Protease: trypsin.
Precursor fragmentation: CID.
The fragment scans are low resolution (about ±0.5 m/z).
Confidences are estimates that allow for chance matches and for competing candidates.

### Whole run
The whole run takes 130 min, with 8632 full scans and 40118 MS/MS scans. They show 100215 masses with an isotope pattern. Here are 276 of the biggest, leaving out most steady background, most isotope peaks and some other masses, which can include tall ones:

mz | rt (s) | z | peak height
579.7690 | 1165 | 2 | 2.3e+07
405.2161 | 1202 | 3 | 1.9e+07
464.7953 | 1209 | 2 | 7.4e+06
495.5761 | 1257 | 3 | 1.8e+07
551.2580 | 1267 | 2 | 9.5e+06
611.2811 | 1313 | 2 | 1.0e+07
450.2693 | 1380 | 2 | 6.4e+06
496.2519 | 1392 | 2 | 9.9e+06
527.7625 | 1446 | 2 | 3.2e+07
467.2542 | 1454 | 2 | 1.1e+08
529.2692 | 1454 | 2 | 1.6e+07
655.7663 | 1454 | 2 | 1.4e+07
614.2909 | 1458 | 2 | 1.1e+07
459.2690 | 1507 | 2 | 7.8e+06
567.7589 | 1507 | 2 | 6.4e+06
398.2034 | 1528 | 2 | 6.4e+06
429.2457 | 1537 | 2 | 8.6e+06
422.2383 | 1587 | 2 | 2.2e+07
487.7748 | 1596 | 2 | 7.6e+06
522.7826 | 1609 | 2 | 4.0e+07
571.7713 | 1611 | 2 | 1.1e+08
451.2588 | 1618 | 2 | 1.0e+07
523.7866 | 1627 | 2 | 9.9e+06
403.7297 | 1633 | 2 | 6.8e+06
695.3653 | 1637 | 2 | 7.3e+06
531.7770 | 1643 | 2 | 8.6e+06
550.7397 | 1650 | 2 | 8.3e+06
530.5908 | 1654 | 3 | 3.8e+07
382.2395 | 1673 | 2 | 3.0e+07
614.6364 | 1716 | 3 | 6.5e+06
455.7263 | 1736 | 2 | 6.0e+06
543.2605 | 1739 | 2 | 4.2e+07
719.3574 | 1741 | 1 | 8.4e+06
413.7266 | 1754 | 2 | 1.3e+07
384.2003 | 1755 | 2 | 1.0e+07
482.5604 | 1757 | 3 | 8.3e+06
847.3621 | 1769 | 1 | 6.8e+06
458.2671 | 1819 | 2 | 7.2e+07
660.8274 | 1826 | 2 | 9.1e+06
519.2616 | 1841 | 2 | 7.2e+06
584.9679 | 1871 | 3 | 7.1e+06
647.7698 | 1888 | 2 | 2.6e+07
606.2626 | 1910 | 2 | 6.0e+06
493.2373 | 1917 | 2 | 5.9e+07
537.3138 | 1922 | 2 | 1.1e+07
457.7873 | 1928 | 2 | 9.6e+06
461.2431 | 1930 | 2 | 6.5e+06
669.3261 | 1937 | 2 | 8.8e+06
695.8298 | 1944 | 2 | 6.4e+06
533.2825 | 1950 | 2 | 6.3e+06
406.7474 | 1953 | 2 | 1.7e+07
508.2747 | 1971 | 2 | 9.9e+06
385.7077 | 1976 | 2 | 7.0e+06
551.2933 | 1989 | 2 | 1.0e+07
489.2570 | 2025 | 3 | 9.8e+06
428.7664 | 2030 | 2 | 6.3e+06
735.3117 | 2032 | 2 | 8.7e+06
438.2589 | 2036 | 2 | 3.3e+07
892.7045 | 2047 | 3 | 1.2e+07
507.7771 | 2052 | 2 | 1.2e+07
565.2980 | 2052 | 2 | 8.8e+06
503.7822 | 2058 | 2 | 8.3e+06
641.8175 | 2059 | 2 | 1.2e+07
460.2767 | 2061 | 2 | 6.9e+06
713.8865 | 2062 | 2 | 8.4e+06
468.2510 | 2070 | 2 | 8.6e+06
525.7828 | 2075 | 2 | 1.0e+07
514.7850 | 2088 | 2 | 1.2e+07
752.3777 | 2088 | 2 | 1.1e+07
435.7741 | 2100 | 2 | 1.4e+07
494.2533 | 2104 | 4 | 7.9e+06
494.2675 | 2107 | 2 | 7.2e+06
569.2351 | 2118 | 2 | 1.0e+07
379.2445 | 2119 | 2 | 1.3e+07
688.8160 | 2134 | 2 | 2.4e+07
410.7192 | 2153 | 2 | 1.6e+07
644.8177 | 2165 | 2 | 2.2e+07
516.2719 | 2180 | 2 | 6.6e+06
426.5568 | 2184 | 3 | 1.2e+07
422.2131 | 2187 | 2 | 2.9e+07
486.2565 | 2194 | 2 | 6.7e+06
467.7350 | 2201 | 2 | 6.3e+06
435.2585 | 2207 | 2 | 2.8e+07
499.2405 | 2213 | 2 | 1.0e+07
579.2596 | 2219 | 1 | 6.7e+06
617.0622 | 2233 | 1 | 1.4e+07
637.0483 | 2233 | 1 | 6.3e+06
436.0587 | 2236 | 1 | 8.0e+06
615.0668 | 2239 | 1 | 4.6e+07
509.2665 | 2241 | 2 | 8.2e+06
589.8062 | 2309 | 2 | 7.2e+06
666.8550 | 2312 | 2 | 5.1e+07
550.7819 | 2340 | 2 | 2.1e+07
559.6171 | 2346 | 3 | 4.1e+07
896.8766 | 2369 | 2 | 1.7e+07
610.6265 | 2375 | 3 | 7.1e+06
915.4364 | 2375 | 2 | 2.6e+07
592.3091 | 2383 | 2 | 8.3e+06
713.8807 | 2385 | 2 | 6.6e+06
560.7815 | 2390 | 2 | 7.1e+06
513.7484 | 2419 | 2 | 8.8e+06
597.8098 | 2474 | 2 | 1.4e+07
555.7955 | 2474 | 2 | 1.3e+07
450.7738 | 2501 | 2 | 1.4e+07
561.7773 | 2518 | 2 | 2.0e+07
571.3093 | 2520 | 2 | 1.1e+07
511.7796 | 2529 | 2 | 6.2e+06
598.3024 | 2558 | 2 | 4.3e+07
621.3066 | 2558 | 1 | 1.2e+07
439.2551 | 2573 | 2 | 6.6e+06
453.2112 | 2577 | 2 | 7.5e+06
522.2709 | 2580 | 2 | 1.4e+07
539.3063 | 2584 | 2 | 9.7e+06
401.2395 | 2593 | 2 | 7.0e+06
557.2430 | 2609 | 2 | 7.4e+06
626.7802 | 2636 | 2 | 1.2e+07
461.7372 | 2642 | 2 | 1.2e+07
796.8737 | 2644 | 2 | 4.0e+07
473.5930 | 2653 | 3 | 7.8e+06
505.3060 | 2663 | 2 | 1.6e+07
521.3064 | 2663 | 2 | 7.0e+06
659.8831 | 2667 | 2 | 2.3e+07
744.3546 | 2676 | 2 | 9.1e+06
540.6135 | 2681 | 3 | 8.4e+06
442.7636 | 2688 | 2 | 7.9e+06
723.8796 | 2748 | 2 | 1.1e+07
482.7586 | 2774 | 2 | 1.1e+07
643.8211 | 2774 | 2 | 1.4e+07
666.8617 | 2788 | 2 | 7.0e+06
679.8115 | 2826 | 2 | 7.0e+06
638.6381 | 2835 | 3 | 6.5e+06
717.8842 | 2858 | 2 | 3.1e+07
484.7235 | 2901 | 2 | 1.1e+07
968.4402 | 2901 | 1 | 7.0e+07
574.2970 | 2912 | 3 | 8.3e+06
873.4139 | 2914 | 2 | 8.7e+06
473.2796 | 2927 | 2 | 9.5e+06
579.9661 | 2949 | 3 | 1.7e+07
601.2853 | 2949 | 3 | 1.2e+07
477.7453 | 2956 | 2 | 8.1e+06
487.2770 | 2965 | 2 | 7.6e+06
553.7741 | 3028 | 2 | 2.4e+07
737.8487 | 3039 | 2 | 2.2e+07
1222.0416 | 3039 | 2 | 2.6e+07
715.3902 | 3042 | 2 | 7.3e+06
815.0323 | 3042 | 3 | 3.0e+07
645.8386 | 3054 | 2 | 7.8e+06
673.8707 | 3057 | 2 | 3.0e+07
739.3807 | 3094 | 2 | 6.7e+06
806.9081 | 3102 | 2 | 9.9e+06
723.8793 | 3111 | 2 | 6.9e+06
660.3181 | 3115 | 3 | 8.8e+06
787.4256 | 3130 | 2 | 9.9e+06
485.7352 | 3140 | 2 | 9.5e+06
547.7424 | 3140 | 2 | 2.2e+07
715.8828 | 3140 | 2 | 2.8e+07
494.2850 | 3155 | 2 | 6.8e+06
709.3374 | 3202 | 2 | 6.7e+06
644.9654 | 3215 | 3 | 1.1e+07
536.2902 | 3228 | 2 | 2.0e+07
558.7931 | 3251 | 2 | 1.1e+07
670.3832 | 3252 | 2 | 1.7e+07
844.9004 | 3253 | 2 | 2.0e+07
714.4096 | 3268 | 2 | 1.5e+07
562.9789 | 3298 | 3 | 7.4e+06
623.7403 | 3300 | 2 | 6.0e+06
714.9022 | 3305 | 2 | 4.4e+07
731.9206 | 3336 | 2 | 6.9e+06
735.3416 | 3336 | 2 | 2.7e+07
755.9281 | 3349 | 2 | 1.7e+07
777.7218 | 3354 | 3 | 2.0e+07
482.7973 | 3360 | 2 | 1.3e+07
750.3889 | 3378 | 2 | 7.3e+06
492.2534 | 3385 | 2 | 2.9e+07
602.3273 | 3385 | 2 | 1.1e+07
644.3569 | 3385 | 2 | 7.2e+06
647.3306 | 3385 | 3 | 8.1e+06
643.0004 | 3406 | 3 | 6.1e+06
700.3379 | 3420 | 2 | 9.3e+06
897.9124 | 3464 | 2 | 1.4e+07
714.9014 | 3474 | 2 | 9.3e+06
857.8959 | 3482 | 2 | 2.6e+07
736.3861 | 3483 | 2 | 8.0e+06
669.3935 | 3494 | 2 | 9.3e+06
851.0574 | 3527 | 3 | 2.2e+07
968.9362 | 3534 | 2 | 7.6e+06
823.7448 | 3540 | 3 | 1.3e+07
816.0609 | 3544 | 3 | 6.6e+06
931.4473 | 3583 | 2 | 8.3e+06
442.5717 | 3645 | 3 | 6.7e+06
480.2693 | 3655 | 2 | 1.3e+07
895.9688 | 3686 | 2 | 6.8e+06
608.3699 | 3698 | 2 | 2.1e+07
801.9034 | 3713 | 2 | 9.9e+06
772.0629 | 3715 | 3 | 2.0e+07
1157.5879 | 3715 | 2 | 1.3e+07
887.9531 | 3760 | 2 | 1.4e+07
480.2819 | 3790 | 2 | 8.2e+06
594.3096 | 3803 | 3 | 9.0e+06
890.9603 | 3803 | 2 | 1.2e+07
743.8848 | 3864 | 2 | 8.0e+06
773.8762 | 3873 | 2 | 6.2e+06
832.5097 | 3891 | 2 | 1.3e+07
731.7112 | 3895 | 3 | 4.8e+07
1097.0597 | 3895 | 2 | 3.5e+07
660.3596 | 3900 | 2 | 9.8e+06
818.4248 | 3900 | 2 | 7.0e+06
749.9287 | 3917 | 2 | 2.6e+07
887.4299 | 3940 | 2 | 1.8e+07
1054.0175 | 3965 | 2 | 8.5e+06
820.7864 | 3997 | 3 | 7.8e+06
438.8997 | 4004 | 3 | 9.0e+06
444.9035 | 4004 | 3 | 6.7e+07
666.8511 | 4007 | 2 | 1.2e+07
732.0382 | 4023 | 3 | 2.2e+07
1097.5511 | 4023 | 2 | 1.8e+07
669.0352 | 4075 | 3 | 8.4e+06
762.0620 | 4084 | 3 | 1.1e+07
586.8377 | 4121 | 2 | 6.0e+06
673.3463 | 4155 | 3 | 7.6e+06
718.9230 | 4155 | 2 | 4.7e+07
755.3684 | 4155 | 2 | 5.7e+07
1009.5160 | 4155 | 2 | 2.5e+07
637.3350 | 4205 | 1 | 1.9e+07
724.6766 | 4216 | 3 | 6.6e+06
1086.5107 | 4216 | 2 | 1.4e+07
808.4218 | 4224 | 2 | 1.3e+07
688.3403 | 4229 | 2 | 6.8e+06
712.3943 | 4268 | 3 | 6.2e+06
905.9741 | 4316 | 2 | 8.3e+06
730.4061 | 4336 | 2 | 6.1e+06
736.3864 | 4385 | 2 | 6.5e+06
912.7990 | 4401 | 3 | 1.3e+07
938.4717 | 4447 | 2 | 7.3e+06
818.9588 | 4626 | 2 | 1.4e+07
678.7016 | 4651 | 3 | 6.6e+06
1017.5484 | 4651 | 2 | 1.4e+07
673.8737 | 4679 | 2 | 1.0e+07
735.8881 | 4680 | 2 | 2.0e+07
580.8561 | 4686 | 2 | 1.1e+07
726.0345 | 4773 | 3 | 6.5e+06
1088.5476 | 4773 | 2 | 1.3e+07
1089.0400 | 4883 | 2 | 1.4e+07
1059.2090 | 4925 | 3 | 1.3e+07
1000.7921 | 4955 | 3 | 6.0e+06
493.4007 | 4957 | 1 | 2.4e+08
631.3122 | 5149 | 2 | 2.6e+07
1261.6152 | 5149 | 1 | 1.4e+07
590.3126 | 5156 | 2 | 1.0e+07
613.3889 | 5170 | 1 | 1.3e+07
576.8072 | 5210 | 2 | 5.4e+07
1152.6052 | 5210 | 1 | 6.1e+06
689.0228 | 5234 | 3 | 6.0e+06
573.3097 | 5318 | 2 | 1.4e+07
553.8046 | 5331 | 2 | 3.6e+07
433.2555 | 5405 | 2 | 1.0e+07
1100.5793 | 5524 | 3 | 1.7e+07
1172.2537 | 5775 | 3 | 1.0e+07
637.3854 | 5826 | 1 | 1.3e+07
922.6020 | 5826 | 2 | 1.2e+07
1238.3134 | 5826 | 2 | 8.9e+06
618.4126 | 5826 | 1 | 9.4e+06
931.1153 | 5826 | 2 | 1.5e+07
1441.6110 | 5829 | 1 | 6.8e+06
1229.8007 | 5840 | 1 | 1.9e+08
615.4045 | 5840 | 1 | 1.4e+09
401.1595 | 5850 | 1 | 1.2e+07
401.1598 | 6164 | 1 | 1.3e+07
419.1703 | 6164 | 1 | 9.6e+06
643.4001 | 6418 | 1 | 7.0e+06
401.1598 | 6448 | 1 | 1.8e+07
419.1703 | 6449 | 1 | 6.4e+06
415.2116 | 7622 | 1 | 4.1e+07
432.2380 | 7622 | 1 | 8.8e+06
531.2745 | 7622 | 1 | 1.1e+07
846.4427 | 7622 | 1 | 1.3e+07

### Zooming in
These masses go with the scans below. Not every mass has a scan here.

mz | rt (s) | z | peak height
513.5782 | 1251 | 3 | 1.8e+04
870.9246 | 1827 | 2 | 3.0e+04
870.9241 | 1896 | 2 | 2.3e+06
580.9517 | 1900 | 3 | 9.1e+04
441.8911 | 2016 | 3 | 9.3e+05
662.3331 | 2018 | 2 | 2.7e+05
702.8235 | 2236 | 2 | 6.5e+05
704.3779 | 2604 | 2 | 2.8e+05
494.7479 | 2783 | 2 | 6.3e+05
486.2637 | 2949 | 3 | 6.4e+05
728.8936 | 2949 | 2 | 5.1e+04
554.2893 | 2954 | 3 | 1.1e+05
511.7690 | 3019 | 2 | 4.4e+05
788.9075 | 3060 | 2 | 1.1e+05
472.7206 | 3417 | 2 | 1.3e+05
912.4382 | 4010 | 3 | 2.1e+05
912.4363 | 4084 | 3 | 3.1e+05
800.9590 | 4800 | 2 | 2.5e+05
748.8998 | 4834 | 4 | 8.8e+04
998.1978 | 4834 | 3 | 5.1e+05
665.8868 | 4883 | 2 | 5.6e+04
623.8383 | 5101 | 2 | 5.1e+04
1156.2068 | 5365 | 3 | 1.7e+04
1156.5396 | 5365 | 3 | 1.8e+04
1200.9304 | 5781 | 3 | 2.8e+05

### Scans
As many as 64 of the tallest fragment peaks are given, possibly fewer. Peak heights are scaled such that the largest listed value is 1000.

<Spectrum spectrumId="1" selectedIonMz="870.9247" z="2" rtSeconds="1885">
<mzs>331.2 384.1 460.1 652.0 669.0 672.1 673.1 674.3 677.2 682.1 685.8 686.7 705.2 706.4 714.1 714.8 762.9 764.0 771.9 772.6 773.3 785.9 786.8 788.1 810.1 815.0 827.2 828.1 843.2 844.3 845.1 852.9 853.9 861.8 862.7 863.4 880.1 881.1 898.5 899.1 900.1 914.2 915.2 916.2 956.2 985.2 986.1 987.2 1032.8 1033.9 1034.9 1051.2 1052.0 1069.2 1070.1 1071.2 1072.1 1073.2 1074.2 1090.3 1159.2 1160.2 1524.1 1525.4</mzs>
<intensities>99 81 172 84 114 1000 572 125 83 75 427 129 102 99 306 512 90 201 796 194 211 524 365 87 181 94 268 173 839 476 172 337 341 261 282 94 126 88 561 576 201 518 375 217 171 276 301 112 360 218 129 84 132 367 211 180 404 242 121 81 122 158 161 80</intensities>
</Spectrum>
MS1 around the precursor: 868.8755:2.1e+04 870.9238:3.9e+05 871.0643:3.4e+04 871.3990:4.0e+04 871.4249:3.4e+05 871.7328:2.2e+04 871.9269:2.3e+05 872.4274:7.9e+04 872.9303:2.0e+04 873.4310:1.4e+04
Potential peptides:
  VVDGPNSSAAGNPDEIAK [high]
Peak identities: y(3) at 331.2 | y(4) at 460.1 | b(7)-NH3 at 652.0 | b(7) at 669.0 | y(6) at 672.1 | y(6) iso1 at 673.1 | y(14)²⁺ at 685.8 | y(15)²⁺ at 714.8 | y(16)²⁺ at 771.9 | b(9)-NH3 at 810.1 | b(9) at 827.2 | b(9) iso1 at 828.1 | y(8) at 843.2 | y(8) iso1 at 844.3 | precursor-H2O²⁺ at 861.8 | b(10)-H2O at 880.1 | b(10)-H2O iso1 at 881.1 | y(9) at 914.2 | y(9) iso1 at 915.2 | y(10) at 985.2 | b(12)-H2O at 1051.2 | b(12) at 1069.2 | b(12) iso1 at 1070.1 | y(11) at 1072.1 | y(11) iso1 at 1073.2 | y(12) at 1159.2

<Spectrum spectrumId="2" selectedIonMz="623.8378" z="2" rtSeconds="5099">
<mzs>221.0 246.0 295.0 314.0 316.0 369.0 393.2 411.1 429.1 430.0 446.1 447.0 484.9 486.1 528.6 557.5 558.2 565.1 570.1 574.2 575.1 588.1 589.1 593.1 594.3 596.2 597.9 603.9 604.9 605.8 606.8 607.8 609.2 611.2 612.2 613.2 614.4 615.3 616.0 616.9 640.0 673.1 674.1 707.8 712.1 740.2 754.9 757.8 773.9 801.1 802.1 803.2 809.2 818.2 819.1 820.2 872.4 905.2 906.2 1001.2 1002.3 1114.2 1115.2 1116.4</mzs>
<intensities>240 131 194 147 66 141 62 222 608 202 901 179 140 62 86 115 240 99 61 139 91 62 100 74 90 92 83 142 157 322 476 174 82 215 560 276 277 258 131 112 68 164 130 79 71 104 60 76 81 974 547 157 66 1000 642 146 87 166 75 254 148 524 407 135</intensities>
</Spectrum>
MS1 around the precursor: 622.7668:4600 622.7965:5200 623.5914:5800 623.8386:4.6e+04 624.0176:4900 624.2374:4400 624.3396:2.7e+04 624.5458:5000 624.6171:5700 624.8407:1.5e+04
Potential peptides:
  IDLSPFQSLIN [fairly high]
Peak identities: y(2) at 246.0 | a(3) at 314.0 | b(4)-H2O at 411.1 | b(4) at 429.1 | b(4) iso1 at 430.0 | y(4) at 446.1 | y(4) iso1 at 447.0 | y(5) at 574.2 | precursor-H2O²⁺ at 614.4 | b(6) at 673.1 | b(7) at 801.1 | b(7) iso1 at 802.1 | y(7) at 818.2 | y(7) iso1 at 819.1 | y(8) at 905.2 | y(8) iso1 at 906.2 | b(9) at 1001.2 | b(9) iso1 at 1002.3 | b(10) at 1114.2 | b(10) iso1 at 1115.2

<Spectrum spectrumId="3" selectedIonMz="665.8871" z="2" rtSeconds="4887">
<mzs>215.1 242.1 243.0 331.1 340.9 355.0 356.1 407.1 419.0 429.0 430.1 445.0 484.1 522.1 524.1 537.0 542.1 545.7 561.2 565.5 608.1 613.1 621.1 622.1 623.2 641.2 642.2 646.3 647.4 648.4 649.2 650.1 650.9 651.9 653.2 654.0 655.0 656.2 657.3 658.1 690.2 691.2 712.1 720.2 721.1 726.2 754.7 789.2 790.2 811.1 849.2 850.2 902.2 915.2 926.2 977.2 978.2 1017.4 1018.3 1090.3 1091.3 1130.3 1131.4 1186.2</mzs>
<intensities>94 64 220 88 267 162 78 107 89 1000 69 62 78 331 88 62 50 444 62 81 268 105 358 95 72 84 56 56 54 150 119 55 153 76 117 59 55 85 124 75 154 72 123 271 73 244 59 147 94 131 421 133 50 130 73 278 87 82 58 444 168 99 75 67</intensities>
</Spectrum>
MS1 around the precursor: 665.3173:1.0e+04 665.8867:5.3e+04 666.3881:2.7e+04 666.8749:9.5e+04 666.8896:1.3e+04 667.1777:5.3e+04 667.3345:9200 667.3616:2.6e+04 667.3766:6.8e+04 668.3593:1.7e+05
Potential peptides:
  VTIDLVEMVLAK [high]
Peak identities: y(3) at 331.1 | b(4) at 429.0 | b(5)-H2O at 524.1 | b(5) at 542.1 | y(5) at 561.2 | b(6) at 641.2 | y(6) at 690.2 | y(6) iso1 at 691.2 | y(7) at 789.2 | y(7) iso1 at 790.2 | y(8) at 902.2 | y(9) at 1017.4 | y(9) iso1 at 1018.3 | y(10) at 1130.3 | y(10) iso1 at 1131.4

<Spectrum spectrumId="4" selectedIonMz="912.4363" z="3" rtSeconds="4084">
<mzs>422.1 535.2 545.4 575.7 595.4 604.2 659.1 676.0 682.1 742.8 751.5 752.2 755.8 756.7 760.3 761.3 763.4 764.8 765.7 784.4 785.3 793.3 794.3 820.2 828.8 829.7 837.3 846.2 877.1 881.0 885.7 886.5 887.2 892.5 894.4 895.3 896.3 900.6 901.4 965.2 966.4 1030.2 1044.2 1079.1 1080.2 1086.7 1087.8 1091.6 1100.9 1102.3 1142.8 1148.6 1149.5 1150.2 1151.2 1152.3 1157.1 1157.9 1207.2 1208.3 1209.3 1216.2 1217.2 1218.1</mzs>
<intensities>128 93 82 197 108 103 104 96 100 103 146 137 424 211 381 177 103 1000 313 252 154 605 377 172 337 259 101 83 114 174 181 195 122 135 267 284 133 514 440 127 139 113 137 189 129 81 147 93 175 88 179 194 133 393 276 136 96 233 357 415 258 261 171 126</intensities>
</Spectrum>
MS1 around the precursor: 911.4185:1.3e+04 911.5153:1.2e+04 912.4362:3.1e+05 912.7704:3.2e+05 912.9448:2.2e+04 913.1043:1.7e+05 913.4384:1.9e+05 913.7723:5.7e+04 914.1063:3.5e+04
Potential peptides:
  HTGPGILSMANAGPGTN(deam)GSQFFIC(cam)TAK [medium]
  HTGPGILSMANAGPGTNGSQ(deam)FFIC(cam)TAK [very low]
Positional isomers that this scan does not fully resolve.
Peak identities (first sequence): b(12)²⁺ at 575.7 | b(13)²⁺ at 604.2 | b(7) at 676.0 | y(14)²⁺ at 764.8 | y(15)²⁺ at 793.3 | y(16)²⁺ at 828.8 | y(17)²⁺ at 885.7 | b(10) at 965.2 | y(20)²⁺ at 1030.2 | b(11) at 1079.1 | b(11) iso1 at 1080.2 | y(21)²⁺ at 1086.7 | b(12) at 1150.2 | b(12) iso1 at 1151.2 | b(13) at 1207.2

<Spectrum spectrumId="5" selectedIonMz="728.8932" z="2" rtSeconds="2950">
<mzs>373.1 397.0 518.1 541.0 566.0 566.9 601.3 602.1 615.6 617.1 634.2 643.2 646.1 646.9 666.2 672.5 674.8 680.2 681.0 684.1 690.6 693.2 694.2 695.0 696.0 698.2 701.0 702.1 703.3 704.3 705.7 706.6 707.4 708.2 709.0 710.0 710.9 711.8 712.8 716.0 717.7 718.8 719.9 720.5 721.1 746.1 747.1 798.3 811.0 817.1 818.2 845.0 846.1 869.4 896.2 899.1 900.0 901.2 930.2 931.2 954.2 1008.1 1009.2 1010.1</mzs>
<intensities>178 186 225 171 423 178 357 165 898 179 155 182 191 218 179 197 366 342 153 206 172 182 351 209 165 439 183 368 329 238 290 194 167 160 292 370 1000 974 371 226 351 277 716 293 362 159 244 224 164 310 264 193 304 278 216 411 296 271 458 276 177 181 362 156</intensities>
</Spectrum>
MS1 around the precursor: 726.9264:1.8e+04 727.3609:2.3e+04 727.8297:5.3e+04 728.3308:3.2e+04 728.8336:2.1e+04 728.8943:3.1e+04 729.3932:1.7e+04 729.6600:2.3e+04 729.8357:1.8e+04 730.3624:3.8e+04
Potential peptides:
  LNEAVLHFGESIK [fairly high]
Peak identities: y(6) at 680.2 | y(6) iso1 at 681.0 | precursor-H2O²⁺ at 719.9 | y(7) at 817.1 | y(8) at 930.2 | y(8) iso1 at 931.2

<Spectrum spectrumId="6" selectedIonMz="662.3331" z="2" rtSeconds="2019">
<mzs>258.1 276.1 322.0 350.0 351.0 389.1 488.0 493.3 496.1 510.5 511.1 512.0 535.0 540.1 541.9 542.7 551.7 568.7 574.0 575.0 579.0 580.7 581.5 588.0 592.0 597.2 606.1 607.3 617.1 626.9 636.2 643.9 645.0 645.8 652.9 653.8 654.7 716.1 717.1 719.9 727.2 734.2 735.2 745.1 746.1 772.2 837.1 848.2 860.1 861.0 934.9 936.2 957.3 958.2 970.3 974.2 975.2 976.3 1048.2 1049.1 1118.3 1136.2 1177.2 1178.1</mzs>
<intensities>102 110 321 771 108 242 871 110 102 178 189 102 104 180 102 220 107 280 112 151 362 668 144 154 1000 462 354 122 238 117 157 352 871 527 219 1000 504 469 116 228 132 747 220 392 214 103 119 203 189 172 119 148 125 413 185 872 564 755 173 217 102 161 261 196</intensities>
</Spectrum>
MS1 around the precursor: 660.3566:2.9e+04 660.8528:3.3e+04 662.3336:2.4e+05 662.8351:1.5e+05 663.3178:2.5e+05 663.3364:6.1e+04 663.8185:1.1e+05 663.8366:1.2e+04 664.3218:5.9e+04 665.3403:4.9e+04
Potential peptides:
  YWNDKEVLEK [high]
Peak identities: y(2) at 276.1 | a(2) at 322.0 | b(2) at 350.0 | b(2) iso1 at 351.0 | y(3) at 389.1 | y(4) at 488.0 | b(4) at 579.0 | y(9)²⁺ at 580.7 | y(5) at 617.1 | y(6)-H2O at 727.2 | y(6) at 745.1 | y(6) iso1 at 746.1 | y(7) at 860.1 | y(8)-NH3 at 957.3 | y(8) at 974.2 | y(8) iso1 at 975.2 | b(8) at 1048.2 | b(9) at 1177.2 | b(9) iso1 at 1178.1

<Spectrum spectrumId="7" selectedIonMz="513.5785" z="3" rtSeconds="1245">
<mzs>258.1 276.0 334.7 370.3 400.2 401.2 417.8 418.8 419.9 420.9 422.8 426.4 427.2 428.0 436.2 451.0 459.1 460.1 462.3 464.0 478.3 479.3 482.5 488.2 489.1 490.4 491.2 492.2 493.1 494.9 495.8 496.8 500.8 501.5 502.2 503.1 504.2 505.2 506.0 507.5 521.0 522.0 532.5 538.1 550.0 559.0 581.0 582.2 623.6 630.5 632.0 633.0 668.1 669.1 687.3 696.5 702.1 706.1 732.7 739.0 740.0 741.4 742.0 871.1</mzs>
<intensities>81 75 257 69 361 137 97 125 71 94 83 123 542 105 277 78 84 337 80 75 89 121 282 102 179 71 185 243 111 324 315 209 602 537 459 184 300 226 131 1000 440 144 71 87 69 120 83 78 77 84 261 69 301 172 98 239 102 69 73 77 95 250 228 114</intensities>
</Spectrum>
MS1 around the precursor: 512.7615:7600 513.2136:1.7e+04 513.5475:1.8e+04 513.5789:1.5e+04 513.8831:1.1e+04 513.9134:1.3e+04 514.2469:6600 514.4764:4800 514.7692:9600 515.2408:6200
Potential peptides:
  KASNSAPGSAFGSDSR [high]
Peak identities: y(7)²⁺ at 370.3 | b(10)-H2O²⁺ at 427.2 | b(10)²⁺ at 436.2 | y(4) at 464.0 | b(5) at 488.2 | y(10)²⁺ at 491.2 | b(11)-H2O²⁺ at 500.8 | precursor-H2O³⁺ at 507.5 | y(5) at 521.0 | y(5) iso1 at 522.0 | y(6) at 668.1 | y(6) iso1 at 669.1 | y(15)²⁺ at 706.1

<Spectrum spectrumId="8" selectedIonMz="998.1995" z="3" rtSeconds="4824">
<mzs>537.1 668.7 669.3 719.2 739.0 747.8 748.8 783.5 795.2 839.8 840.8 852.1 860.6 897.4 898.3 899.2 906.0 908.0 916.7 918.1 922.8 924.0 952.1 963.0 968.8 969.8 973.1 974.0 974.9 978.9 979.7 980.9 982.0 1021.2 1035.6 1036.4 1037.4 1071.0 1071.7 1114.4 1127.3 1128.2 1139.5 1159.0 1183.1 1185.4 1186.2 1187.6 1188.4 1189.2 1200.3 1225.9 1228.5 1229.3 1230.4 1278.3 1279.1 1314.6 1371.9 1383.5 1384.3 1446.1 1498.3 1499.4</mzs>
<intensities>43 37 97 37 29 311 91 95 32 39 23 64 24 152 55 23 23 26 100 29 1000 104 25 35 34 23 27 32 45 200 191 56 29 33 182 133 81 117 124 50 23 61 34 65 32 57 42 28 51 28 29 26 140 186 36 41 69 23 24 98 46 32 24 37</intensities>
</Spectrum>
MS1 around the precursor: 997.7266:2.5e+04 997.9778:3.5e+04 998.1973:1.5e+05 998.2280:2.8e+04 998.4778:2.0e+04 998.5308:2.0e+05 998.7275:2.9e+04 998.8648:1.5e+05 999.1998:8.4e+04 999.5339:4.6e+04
Potential peptides:
  LNPLVSDLALYDIAGTPGVAADVSHINTR [high]
Peak identities: b(5) at 537.1 | y(13)²⁺ at 669.3 | y(14)²⁺ at 719.2 | y(15)²⁺ at 747.8 | y(16)²⁺ at 783.5 | y(17)²⁺ at 839.8 | y(18)²⁺ at 897.4 | b(18)²⁺ at 906.0 | y(27)³⁺ at 922.8 | y(19)²⁺ at 978.9 | y(20)²⁺ at 1035.6 | y(21)²⁺ at 1071.0 | y(24)²⁺ at 1228.5 | y(25)²⁺ at 1278.3 | b(12) at 1314.6 | y(27)²⁺ at 1383.5

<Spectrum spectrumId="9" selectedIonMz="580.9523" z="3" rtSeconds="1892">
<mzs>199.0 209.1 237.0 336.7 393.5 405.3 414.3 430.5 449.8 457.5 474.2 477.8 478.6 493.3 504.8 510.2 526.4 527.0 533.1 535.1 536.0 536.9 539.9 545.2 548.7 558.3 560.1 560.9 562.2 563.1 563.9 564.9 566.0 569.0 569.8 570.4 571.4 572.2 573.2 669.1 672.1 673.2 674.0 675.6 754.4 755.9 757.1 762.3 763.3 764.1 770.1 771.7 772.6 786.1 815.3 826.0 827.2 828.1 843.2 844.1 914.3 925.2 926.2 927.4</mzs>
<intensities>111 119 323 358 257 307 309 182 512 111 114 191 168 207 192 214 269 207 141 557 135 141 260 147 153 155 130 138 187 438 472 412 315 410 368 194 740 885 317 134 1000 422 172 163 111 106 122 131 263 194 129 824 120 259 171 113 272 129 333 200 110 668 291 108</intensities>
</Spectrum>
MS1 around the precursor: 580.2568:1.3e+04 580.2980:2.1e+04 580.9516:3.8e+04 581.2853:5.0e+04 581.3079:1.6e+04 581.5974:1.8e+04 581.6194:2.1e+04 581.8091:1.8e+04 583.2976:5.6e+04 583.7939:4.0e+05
The same neutral mass as scan 1, at another charge and at about the same time. The peaks in common include scan 1's b(7), b(9), y(6), y(8), y(9) and y(16)²⁺.
Potential peptides:
  VVDGPNSSAAGNPDEIAK [fairly high]
Peak identities: b(2) at 199.0 | y(6)²⁺ at 336.7 | b(9)-H2O²⁺ at 405.3 | b(9)²⁺ at 414.3 | b(10)²⁺ at 449.8 | y(9)²⁺ at 457.5 | y(10)²⁺ at 493.3 | b(12)²⁺ at 535.1 | y(11)²⁺ at 536.9 | b(7) at 669.1 | y(6) at 672.1 | y(6) iso1 at 673.2 | b(16)²⁺ at 762.3 | y(16)²⁺ at 771.7 | y(7) at 786.1 | b(9) at 827.2 | b(9) iso1 at 828.1 | y(8) at 843.2 | y(8) iso1 at 844.1 | y(9) at 914.3

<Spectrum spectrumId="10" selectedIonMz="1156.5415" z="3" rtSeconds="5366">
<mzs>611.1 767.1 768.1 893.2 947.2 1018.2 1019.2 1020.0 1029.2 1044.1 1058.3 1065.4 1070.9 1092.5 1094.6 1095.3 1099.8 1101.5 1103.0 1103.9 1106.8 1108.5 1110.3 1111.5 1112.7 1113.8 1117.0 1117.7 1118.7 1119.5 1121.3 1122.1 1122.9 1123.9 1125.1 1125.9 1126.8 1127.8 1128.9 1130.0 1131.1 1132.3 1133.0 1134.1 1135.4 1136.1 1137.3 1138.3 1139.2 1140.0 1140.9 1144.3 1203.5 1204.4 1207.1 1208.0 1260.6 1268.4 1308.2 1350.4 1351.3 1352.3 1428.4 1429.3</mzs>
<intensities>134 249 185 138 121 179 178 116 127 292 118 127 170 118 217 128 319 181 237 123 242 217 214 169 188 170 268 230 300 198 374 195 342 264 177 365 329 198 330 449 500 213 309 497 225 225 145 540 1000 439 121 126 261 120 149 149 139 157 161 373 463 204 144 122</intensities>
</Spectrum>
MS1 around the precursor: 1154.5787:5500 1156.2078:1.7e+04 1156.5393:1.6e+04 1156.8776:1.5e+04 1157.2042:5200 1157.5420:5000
Potential peptides:
  YTIAMM(ox)GYAPEEETTVLELTYNYGVAEYTK isolated at M+1 [very low]
  YTIAM(ox)MGYAPEEETTVLELTYNYGVAEYTK isolated at M+1 [very low]
Positional isomers that this scan does not fully resolve.
Peak identities (first sequence): b(8) at 947.2 | b(23)²⁺ at 1350.4

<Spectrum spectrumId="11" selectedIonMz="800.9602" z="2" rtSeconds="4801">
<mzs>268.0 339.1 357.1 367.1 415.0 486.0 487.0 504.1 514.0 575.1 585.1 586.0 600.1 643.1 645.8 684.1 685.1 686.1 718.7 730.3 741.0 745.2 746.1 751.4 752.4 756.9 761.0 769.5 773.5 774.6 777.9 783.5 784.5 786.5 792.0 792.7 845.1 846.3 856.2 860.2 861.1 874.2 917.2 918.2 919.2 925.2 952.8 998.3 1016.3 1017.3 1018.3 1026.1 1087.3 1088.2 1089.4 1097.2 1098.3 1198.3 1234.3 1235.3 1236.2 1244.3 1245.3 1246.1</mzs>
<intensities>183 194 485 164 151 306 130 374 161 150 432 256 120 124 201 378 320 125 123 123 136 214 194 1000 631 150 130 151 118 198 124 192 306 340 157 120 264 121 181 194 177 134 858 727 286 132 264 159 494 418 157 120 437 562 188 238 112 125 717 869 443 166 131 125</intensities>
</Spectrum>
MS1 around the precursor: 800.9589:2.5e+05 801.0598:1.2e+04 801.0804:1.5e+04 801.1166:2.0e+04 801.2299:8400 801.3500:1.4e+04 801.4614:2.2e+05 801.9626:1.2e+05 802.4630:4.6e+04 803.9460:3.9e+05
Potential peptides:
  VPGIFAVGDVAAFPLK [high]
Peak identities: y(3) at 357.1 | b(4) at 367.1 | y(4)-H2O or a(5) at 486.0 | y(4) at 504.1 | b(5) at 514.0 | y(5) at 575.1 | b(6) at 585.1 | b(7) at 684.1 | y(7) at 745.2 | y(15)²⁺ at 751.4 | precursor-H2O²⁺ at 792.0 | b(9) at 856.2 | y(8) at 860.2 | y(9) at 917.2 | y(10)-H2O or a(11) at 998.3 | y(10) at 1016.3 | y(11) at 1087.3 | b(12) at 1097.2 | b(12) iso1 at 1098.3 | y(12) at 1234.3 | b(13) at 1244.3 | b(13) iso1 at 1245.3

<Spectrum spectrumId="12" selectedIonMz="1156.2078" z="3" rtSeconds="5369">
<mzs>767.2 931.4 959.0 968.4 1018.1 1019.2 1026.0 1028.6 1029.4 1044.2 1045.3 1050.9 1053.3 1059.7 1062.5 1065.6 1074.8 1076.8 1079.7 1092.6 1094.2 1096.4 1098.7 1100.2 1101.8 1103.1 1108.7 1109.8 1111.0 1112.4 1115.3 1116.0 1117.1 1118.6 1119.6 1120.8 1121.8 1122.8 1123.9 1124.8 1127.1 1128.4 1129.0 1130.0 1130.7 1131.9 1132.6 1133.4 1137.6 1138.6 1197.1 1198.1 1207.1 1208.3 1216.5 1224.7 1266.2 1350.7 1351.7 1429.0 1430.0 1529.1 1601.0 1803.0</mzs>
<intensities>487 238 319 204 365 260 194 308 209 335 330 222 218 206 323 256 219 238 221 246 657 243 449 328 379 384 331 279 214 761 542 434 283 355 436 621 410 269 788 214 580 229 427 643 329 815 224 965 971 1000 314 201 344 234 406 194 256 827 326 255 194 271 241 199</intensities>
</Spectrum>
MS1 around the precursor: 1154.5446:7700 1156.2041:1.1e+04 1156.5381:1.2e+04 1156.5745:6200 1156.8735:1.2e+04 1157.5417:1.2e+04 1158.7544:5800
Potential peptides:
  YTIAMM(ox)GYAPEEETTVLELTYNYGVAEYTK [very low]
  YTIAM(ox)MGYAPEEETTVLELTYNYGVAEYTK [very low]
Positional isomers that this scan does not fully resolve.
Peak identities (first sequence): y(7) at 767.2 | b(17)²⁺ at 959.0 | b(9) at 1018.1 | b(9) iso1 at 1019.2 | y(9) at 1044.2 | b(19)²⁺ at 1079.7 | y(19)²⁺ at 1112.4 | b(10) at 1115.3 | b(20)²⁺ at 1130.7 | y(21)²⁺ at 1224.7 | b(23)²⁺ at 1350.7 | b(25)²⁺ at 1429.0 | b(28)-H2O²⁺ at 1601.0

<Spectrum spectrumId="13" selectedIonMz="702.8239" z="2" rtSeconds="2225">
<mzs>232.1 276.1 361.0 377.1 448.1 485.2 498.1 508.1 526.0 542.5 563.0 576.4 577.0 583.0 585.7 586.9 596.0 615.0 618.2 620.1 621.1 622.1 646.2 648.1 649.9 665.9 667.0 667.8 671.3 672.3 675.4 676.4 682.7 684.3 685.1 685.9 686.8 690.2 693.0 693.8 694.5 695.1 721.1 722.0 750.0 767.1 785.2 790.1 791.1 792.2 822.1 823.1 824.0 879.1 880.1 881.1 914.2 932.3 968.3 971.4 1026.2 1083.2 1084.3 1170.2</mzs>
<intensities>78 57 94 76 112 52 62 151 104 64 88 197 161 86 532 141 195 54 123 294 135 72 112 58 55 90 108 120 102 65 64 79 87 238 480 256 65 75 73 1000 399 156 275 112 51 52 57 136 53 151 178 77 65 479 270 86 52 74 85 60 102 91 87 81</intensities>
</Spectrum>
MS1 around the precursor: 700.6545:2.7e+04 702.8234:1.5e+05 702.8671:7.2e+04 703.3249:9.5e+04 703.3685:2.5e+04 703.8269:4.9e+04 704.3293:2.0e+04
Potential peptides:
  SFSGFGTTGDTTAR [high]
Peak identities: b(4)-H2O or y(7)²⁺ at 361.0 | y(4) at 448.1 | a(5) at 498.1 | b(5)-H2O at 508.1 | b(5) at 526.0 | y(5) at 563.0 | b(6) at 583.0 | y(12)²⁺ at 585.7 | y(6) at 620.1 | y(6) iso1 at 621.1 | b(7)-H2O at 665.9 | b(7) at 684.3 | precursor-H2O²⁺ at 693.8 | precursor-NH3²⁺ at 694.5 | y(7) at 721.1 | y(7) iso1 at 722.0 | b(8)-H2O at 767.1 | b(8) at 785.2 | y(8) at 822.1 | y(8) iso1 at 823.1 | y(9) at 879.1 | y(9) iso1 at 880.1 | y(10) at 1026.2 | y(11) at 1083.2 | y(12) at 1170.2

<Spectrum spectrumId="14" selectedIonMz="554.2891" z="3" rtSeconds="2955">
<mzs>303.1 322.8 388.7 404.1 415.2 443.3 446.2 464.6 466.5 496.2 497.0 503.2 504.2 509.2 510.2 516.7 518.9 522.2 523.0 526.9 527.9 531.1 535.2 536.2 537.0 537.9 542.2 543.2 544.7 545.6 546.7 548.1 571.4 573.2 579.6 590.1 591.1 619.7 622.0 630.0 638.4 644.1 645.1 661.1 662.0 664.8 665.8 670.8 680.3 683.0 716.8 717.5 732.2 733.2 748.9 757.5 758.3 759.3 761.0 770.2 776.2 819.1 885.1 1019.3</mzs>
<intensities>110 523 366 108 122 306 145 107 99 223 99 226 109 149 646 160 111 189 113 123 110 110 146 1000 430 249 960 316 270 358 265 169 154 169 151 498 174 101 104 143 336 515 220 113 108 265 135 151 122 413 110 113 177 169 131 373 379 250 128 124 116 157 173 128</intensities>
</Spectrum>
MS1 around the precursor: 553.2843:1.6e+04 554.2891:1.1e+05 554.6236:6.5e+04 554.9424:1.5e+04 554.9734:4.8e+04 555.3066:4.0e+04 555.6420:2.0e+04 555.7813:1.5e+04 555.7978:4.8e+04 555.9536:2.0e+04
Potential peptides:
  GGLLKDDADWSTVGVK [high]
Peak identities: y(3) at 303.1 | y(7)²⁺ at 388.7 | b(9)²⁺ at 443.3 | y(8)²⁺ at 446.2 | y(5) at 503.2 | b(10)²⁺ at 536.2 | y(6) at 590.1 | y(6) iso1 at 591.1 | y(12)²⁺ at 661.1 | y(13)²⁺ at 717.5 | b(15)²⁺ at 758.3

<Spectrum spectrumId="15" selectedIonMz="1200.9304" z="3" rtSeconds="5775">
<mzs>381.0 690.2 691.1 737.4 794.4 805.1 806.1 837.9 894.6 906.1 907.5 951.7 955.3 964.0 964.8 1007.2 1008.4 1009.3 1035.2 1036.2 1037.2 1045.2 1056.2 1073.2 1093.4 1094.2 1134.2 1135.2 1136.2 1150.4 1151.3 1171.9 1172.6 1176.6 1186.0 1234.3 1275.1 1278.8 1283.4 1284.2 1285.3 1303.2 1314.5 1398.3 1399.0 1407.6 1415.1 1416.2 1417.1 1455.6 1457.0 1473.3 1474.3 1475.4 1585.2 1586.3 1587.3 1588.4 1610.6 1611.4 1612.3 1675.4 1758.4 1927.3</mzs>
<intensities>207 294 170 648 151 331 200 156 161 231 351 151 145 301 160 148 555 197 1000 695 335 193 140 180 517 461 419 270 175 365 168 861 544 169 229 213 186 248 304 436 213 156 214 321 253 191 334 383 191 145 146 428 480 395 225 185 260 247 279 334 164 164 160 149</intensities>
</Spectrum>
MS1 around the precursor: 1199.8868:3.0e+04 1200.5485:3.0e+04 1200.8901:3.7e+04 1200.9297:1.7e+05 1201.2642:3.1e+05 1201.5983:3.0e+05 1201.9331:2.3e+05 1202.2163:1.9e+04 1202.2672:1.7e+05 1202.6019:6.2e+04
Potential peptides:
  SYNFNYGQAGEALGLDLLSNPELVETDPVISFK [high]
Peak identities: y(3) at 381.0 | y(6) at 690.2 | y(6) iso1 at 691.1 | y(13)²⁺ at 737.4 | y(14)²⁺ at 794.4 | y(7) at 805.1 | y(7) iso1 at 806.1 | y(15)²⁺ at 837.9 | y(16)²⁺ at 894.6 | y(8) at 906.1 | b(17)²⁺ at 907.5 | b(18)²⁺ at 964.0 | b(19)²⁺ at 1007.2 | y(18)²⁺ at 1008.4 | y(9) at 1035.2 | y(9) iso1 at 1036.2 | b(9) at 1045.2 | y(20)²⁺ at 1093.4 | y(10) at 1134.2 | y(10) iso1 at 1135.2 | y(21)²⁺ at 1150.4 | y(22)²⁺ at 1186.0 | b(23)²⁺ at 1234.3 | y(24)²⁺ at 1278.8 | b(24)²⁺ at 1283.4 | b(12)-H2O at 1284.2 | b(12)-H2O iso1 at 1285.3 | y(25)²⁺ at 1314.5 | b(26)²⁺ or b(13)-NH3 at 1398.3 | b(13) at 1415.1 | b(30)²⁺ at 1610.6

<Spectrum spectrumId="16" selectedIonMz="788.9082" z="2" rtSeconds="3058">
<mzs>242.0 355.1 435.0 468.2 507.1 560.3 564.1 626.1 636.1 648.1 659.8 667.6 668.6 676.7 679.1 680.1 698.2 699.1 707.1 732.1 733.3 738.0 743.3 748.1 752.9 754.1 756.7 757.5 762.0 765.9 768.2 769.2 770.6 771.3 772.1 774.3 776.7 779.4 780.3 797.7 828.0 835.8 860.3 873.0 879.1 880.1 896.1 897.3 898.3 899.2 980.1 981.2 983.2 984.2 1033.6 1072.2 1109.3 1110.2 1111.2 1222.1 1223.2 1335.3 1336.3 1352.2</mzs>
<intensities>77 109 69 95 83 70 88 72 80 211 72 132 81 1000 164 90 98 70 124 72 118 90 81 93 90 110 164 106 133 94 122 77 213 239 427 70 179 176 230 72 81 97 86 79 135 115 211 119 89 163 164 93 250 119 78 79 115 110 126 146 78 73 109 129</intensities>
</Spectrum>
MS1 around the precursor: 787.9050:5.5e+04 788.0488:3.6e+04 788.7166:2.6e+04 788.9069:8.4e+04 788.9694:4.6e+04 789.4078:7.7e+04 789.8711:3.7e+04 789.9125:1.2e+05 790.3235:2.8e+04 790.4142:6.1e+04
Potential peptides:
  IQLLETSLDESNSK [high]
Peak identities: b(2) at 242.0 | b(3) at 355.1 | y(4) at 435.0 | b(4) at 468.2 | y(5) at 564.1 | y(6) at 679.1 | b(6) at 698.2 | y(13)²⁺ at 732.1 | b(7)-NH3 at 768.2 | b(7)-NH3 iso1 at 769.2 | y(7)-H2O at 774.3 | y(8) at 879.1 | y(9) at 980.1 | y(9) iso1 at 981.2 | y(10) at 1109.3 | y(11) at 1222.1 | y(11) iso1 at 1223.2 | y(12) at 1335.3

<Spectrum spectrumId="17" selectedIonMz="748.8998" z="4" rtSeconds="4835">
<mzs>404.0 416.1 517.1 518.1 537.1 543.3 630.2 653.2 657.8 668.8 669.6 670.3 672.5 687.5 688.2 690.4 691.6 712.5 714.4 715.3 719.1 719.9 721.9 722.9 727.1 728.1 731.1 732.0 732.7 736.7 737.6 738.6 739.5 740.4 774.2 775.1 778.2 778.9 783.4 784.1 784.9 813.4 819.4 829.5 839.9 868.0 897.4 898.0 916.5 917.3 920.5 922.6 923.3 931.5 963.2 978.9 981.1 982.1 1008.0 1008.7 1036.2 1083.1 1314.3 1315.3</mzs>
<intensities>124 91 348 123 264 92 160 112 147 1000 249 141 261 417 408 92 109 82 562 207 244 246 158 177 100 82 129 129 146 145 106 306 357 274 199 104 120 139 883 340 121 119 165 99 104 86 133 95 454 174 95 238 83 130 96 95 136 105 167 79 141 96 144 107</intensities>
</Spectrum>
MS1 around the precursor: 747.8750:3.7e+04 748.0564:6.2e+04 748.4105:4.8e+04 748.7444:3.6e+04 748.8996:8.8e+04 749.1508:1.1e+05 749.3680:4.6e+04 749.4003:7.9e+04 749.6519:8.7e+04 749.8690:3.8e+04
The same neutral mass as scan 8, at another charge and at about the same time. Shared peaks include scan 8's y(16)²⁺, y(17)²⁺ and y(19)²⁺.
Potential peptides:
  LNPLVSDLALYDIAGTPGVAADVSHINTR [fairly high]
Peak identities: y(19)³⁺ at 653.2 | y(13)²⁺ at 668.8 | y(21)³⁺ or b(13)²⁺ at 714.4 | y(14)²⁺ at 719.9 | b(7) at 739.5 | y(16)²⁺ at 783.4 | y(17)²⁺ at 839.9 | b(9) or y(8)-H2O at 923.3 | y(19)²⁺ at 978.9

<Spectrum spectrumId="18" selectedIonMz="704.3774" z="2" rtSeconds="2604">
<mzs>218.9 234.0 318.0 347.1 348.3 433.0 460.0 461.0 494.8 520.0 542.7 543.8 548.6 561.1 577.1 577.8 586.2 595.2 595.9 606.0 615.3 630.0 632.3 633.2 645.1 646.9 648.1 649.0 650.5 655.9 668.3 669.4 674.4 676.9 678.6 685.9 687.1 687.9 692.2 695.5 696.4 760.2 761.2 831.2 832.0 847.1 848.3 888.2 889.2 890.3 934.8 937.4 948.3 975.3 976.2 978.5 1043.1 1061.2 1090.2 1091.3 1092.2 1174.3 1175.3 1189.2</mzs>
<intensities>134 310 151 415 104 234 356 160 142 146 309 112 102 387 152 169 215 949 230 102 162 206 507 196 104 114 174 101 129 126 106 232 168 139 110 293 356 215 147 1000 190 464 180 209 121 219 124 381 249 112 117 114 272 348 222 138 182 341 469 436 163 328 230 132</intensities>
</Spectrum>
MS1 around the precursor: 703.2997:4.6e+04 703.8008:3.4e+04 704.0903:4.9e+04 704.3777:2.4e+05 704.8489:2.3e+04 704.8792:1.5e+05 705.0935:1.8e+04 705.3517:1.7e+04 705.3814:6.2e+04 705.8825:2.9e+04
Potential peptides:
  AFVDSGAQATIISK [high]
Peak identities: b(2) at 218.9 | y(2) at 234.0 | b(3) at 318.0 | y(3) at 347.1 | b(4) at 433.0 | y(4) at 460.0 | b(5) at 520.0 | y(5) at 561.1 | b(6) at 577.1 | y(12)²⁺ at 595.2 | b(7)-H2O at 630.0 | y(6) at 632.3 | y(6) iso1 at 633.2 | b(7) at 648.1 | precursor-H2O²⁺ at 695.5 | y(7) at 760.2 | y(7) iso1 at 761.2 | y(8) at 831.2 | y(8) iso1 at 832.0 | b(9) at 847.1 | b(9) iso1 at 848.3 | y(9) at 888.2 | y(9) iso1 at 889.2 | b(10) at 948.3 | y(10) at 975.3 | y(10) iso1 at 976.2 | b(11)-H2O at 1043.1 | b(11) at 1061.2 | y(11) at 1090.2 | b(12) at 1174.3 | b(12) iso1 at 1175.3 | y(12) at 1189.2

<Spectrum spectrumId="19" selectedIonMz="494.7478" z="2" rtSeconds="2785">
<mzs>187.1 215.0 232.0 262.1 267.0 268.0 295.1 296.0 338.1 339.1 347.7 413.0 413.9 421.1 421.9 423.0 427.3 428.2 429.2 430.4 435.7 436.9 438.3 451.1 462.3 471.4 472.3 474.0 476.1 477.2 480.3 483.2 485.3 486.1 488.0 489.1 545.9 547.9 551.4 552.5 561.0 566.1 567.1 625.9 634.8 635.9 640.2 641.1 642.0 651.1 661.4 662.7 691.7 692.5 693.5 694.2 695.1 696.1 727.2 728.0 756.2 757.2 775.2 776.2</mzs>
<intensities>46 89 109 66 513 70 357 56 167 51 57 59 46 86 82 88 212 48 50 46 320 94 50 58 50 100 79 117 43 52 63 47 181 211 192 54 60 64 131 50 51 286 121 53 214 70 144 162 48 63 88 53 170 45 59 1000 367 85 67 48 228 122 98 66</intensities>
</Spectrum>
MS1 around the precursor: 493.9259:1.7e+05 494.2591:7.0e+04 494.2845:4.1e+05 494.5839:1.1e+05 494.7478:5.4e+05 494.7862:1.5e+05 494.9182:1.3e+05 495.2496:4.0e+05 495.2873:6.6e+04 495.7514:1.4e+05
Potential peptides:
  FFQDIYR [low]
Peak identities: a(2) at 267.0 | b(2) at 295.1 | y(2) at 338.1 | y(6)²⁺ at 421.1 | b(3) at 423.0 | y(3) at 451.1 | y(4) at 566.1 | y(4) iso1 at 567.1 | y(5) at 694.2 | y(5) iso1 at 695.1

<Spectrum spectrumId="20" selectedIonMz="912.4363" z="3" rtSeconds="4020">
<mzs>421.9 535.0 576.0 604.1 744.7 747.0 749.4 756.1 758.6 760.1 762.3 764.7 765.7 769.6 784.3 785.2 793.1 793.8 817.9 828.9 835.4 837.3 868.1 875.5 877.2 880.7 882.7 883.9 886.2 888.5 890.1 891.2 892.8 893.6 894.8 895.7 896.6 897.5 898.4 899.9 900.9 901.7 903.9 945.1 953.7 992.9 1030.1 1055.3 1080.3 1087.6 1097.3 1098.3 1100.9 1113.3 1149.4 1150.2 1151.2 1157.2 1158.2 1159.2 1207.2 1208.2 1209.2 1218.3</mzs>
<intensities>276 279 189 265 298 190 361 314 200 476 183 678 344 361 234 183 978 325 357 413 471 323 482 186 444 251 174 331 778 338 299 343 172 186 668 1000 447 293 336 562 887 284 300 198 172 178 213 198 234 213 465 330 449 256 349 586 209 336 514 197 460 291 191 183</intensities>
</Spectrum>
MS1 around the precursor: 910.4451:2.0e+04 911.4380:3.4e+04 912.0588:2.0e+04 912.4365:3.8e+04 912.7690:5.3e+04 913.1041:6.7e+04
Potential peptides:
  HTGPGILSMANAGPGTN(deam)GSQFFIC(cam)TAK [low]
Peak identities: a(5) at 421.9 | a(6) at 535.0 | b(13)²⁺ at 604.1 | y(14)²⁺ at 764.7 | y(15)-H2O²⁺ at 784.3 | y(15)²⁺ at 793.1 | b(18)²⁺ at 817.9 | y(16)²⁺ at 828.9 | y(7) at 886.2 | y(20)²⁺ at 1030.1 | b(12) at 1150.2 | b(12) iso1 at 1151.2 | y(10) at 1158.2 | y(10) iso1 at 1159.2 | b(13) at 1207.2 | b(13) iso1 at 1208.2

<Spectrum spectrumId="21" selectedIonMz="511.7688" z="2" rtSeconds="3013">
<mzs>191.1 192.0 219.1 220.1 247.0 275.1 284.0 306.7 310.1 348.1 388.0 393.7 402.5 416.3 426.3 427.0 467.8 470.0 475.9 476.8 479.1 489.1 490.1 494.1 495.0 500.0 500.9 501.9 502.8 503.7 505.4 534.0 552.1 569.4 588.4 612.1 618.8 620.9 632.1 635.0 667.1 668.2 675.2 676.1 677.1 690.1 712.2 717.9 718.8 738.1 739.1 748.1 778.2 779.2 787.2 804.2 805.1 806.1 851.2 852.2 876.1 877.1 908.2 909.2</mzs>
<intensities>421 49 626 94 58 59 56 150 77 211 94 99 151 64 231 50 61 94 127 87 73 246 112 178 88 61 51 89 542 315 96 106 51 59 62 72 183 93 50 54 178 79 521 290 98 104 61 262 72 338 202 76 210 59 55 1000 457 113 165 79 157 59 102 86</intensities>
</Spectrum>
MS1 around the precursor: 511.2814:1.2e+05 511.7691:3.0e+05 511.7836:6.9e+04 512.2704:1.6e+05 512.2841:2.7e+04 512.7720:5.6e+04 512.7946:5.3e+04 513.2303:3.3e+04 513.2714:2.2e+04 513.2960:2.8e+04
Potential peptides:
  AFEWTLQK [high]
Peak identities: a(2) at 191.1 | b(2) at 219.1 | y(2) at 275.1 | b(3) at 348.1 | y(3) at 388.0 | y(6)²⁺ at 402.5 | y(4) at 489.1 | precursor-H2O²⁺ at 502.8 | b(4) at 534.0 | b(5) at 635.0 | y(5) at 675.2 | y(5) iso1 at 676.1 | b(6) at 748.1 | y(6)-NH3 at 787.2 | y(6) at 804.2 | y(6) iso1 at 805.1 | b(7) at 876.1 | b(7) iso1 at 877.1

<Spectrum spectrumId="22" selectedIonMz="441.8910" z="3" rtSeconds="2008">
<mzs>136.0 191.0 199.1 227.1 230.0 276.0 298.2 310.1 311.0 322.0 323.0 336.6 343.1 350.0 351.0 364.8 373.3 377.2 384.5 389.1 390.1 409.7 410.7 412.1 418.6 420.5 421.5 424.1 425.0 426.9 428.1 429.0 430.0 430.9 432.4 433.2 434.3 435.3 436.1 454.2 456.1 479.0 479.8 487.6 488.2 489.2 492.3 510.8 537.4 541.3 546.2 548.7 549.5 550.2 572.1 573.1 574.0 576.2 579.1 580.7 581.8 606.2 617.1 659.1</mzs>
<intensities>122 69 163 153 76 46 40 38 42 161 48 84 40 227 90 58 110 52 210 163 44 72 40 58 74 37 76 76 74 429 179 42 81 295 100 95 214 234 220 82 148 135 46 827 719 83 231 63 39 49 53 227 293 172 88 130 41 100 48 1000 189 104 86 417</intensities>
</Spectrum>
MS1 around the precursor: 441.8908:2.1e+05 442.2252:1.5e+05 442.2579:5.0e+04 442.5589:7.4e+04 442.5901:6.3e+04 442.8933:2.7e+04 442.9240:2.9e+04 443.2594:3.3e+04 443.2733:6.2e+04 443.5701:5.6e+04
Same neutral mass as scan 6, at another charge and at about the same time. Shared peaks include scan 6's b(2), b(4), y(2), y(3), y(4), y(5) and y(9)²⁺.
Potential peptides:
  YWNDKEVLEK [high]
Peak identities: immonium Y at 136.0 | y(2) at 276.0 | a(2) at 322.0 | b(2) at 350.0 | y(6)²⁺ at 373.3 | y(3) at 389.1 | y(3) iso1 at 390.1 | b(6)²⁺ at 418.6 | y(7)²⁺ at 430.9 | y(8)²⁺ at 487.6 | y(4) at 488.2 | y(4) iso1 at 489.2 | b(4) at 579.1 | y(9)²⁺ at 580.7 | y(5) at 617.1

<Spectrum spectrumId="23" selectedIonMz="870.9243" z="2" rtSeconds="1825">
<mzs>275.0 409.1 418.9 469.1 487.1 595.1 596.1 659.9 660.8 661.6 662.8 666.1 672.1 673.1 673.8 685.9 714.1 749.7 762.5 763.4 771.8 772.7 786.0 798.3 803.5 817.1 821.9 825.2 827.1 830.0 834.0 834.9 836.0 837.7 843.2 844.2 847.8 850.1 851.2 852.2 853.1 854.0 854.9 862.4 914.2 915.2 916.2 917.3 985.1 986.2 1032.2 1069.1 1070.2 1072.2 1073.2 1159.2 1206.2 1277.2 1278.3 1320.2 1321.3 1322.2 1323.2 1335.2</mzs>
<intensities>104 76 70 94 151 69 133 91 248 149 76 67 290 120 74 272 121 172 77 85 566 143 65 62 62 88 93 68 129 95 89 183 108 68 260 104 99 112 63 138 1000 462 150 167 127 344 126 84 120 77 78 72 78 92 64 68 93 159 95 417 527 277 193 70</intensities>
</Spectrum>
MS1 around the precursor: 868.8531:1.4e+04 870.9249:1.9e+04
Same precursor as scan 1. Shared peaks include that scan's y(6), y(8), y(9), y(10), y(11), y(12), y(14)²⁺ and y(16)²⁺.
Potential peptides:
  VVDGPNSSAAGNPDEIAK [high]
Peak identities: y(6) at 672.1 | y(6) iso1 at 673.1 | y(14)²⁺ at 685.9 | y(15)²⁺ at 714.1 | y(16)²⁺ at 771.8 | y(7) at 786.0 | y(8)-H2O at 825.2 | b(9) at 827.1 | y(8) at 843.2 | y(8) iso1 at 844.2 | y(9) at 914.2 | y(10) at 985.1 | y(10) iso1 at 986.2 | b(12) at 1069.1 | y(11) at 1072.2 | y(11) iso1 at 1073.2 | y(12) at 1159.2

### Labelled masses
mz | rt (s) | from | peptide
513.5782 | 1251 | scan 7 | KASNSAPGSAFGSDSR
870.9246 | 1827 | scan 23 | VVDGPNSSAAGNPDEIAK
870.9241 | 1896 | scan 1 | VVDGPNSSAAGNPDEIAK
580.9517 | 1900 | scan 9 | VVDGPNSSAAGNPDEIAK
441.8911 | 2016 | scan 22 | YWNDKEVLEK
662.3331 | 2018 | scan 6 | YWNDKEVLEK
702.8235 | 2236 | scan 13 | SFSGFGTTGDTTAR
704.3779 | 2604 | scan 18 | AFVDSGAQATIISK
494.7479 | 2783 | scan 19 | FFQDIYR (uncertain)
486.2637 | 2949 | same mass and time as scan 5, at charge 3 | LNEAVLHFGESIK
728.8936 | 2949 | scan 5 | LNEAVLHFGESIK
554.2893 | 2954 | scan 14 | GGLLKDDADWSTVGVK
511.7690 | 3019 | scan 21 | AFEWTLQK
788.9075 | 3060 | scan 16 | IQLLETSLDESNSK
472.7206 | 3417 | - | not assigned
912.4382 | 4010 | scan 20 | HTGPGILSMANAGPGTN(deam)GSQFFIC(cam)TAK (only a guess)
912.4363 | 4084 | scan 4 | HTGPGILSMANAGPGTN(deam)GSQFFIC(cam)TAK (site uncertain)
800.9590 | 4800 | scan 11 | VPGIFAVGDVAAFPLK
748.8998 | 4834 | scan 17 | LNPLVSDLALYDIAGTPGVAADVSHINTR
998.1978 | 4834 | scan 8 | LNPLVSDLALYDIAGTPGVAADVSHINTR
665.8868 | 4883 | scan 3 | VTIDLVEMVLAK
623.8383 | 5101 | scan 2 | IDLSPFQSLIN
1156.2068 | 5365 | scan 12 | YTIAMM(ox)GYAPEEETTVLELTYNYGVAEYTK (only a guess)
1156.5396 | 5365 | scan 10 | YTIAMM(ox)GYAPEEETTVLELTYNYGVAEYTK isolated at M+1 (only a guess)
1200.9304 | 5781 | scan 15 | SYNFNYGQAGEALGLDLLSNPELVETDPVISFK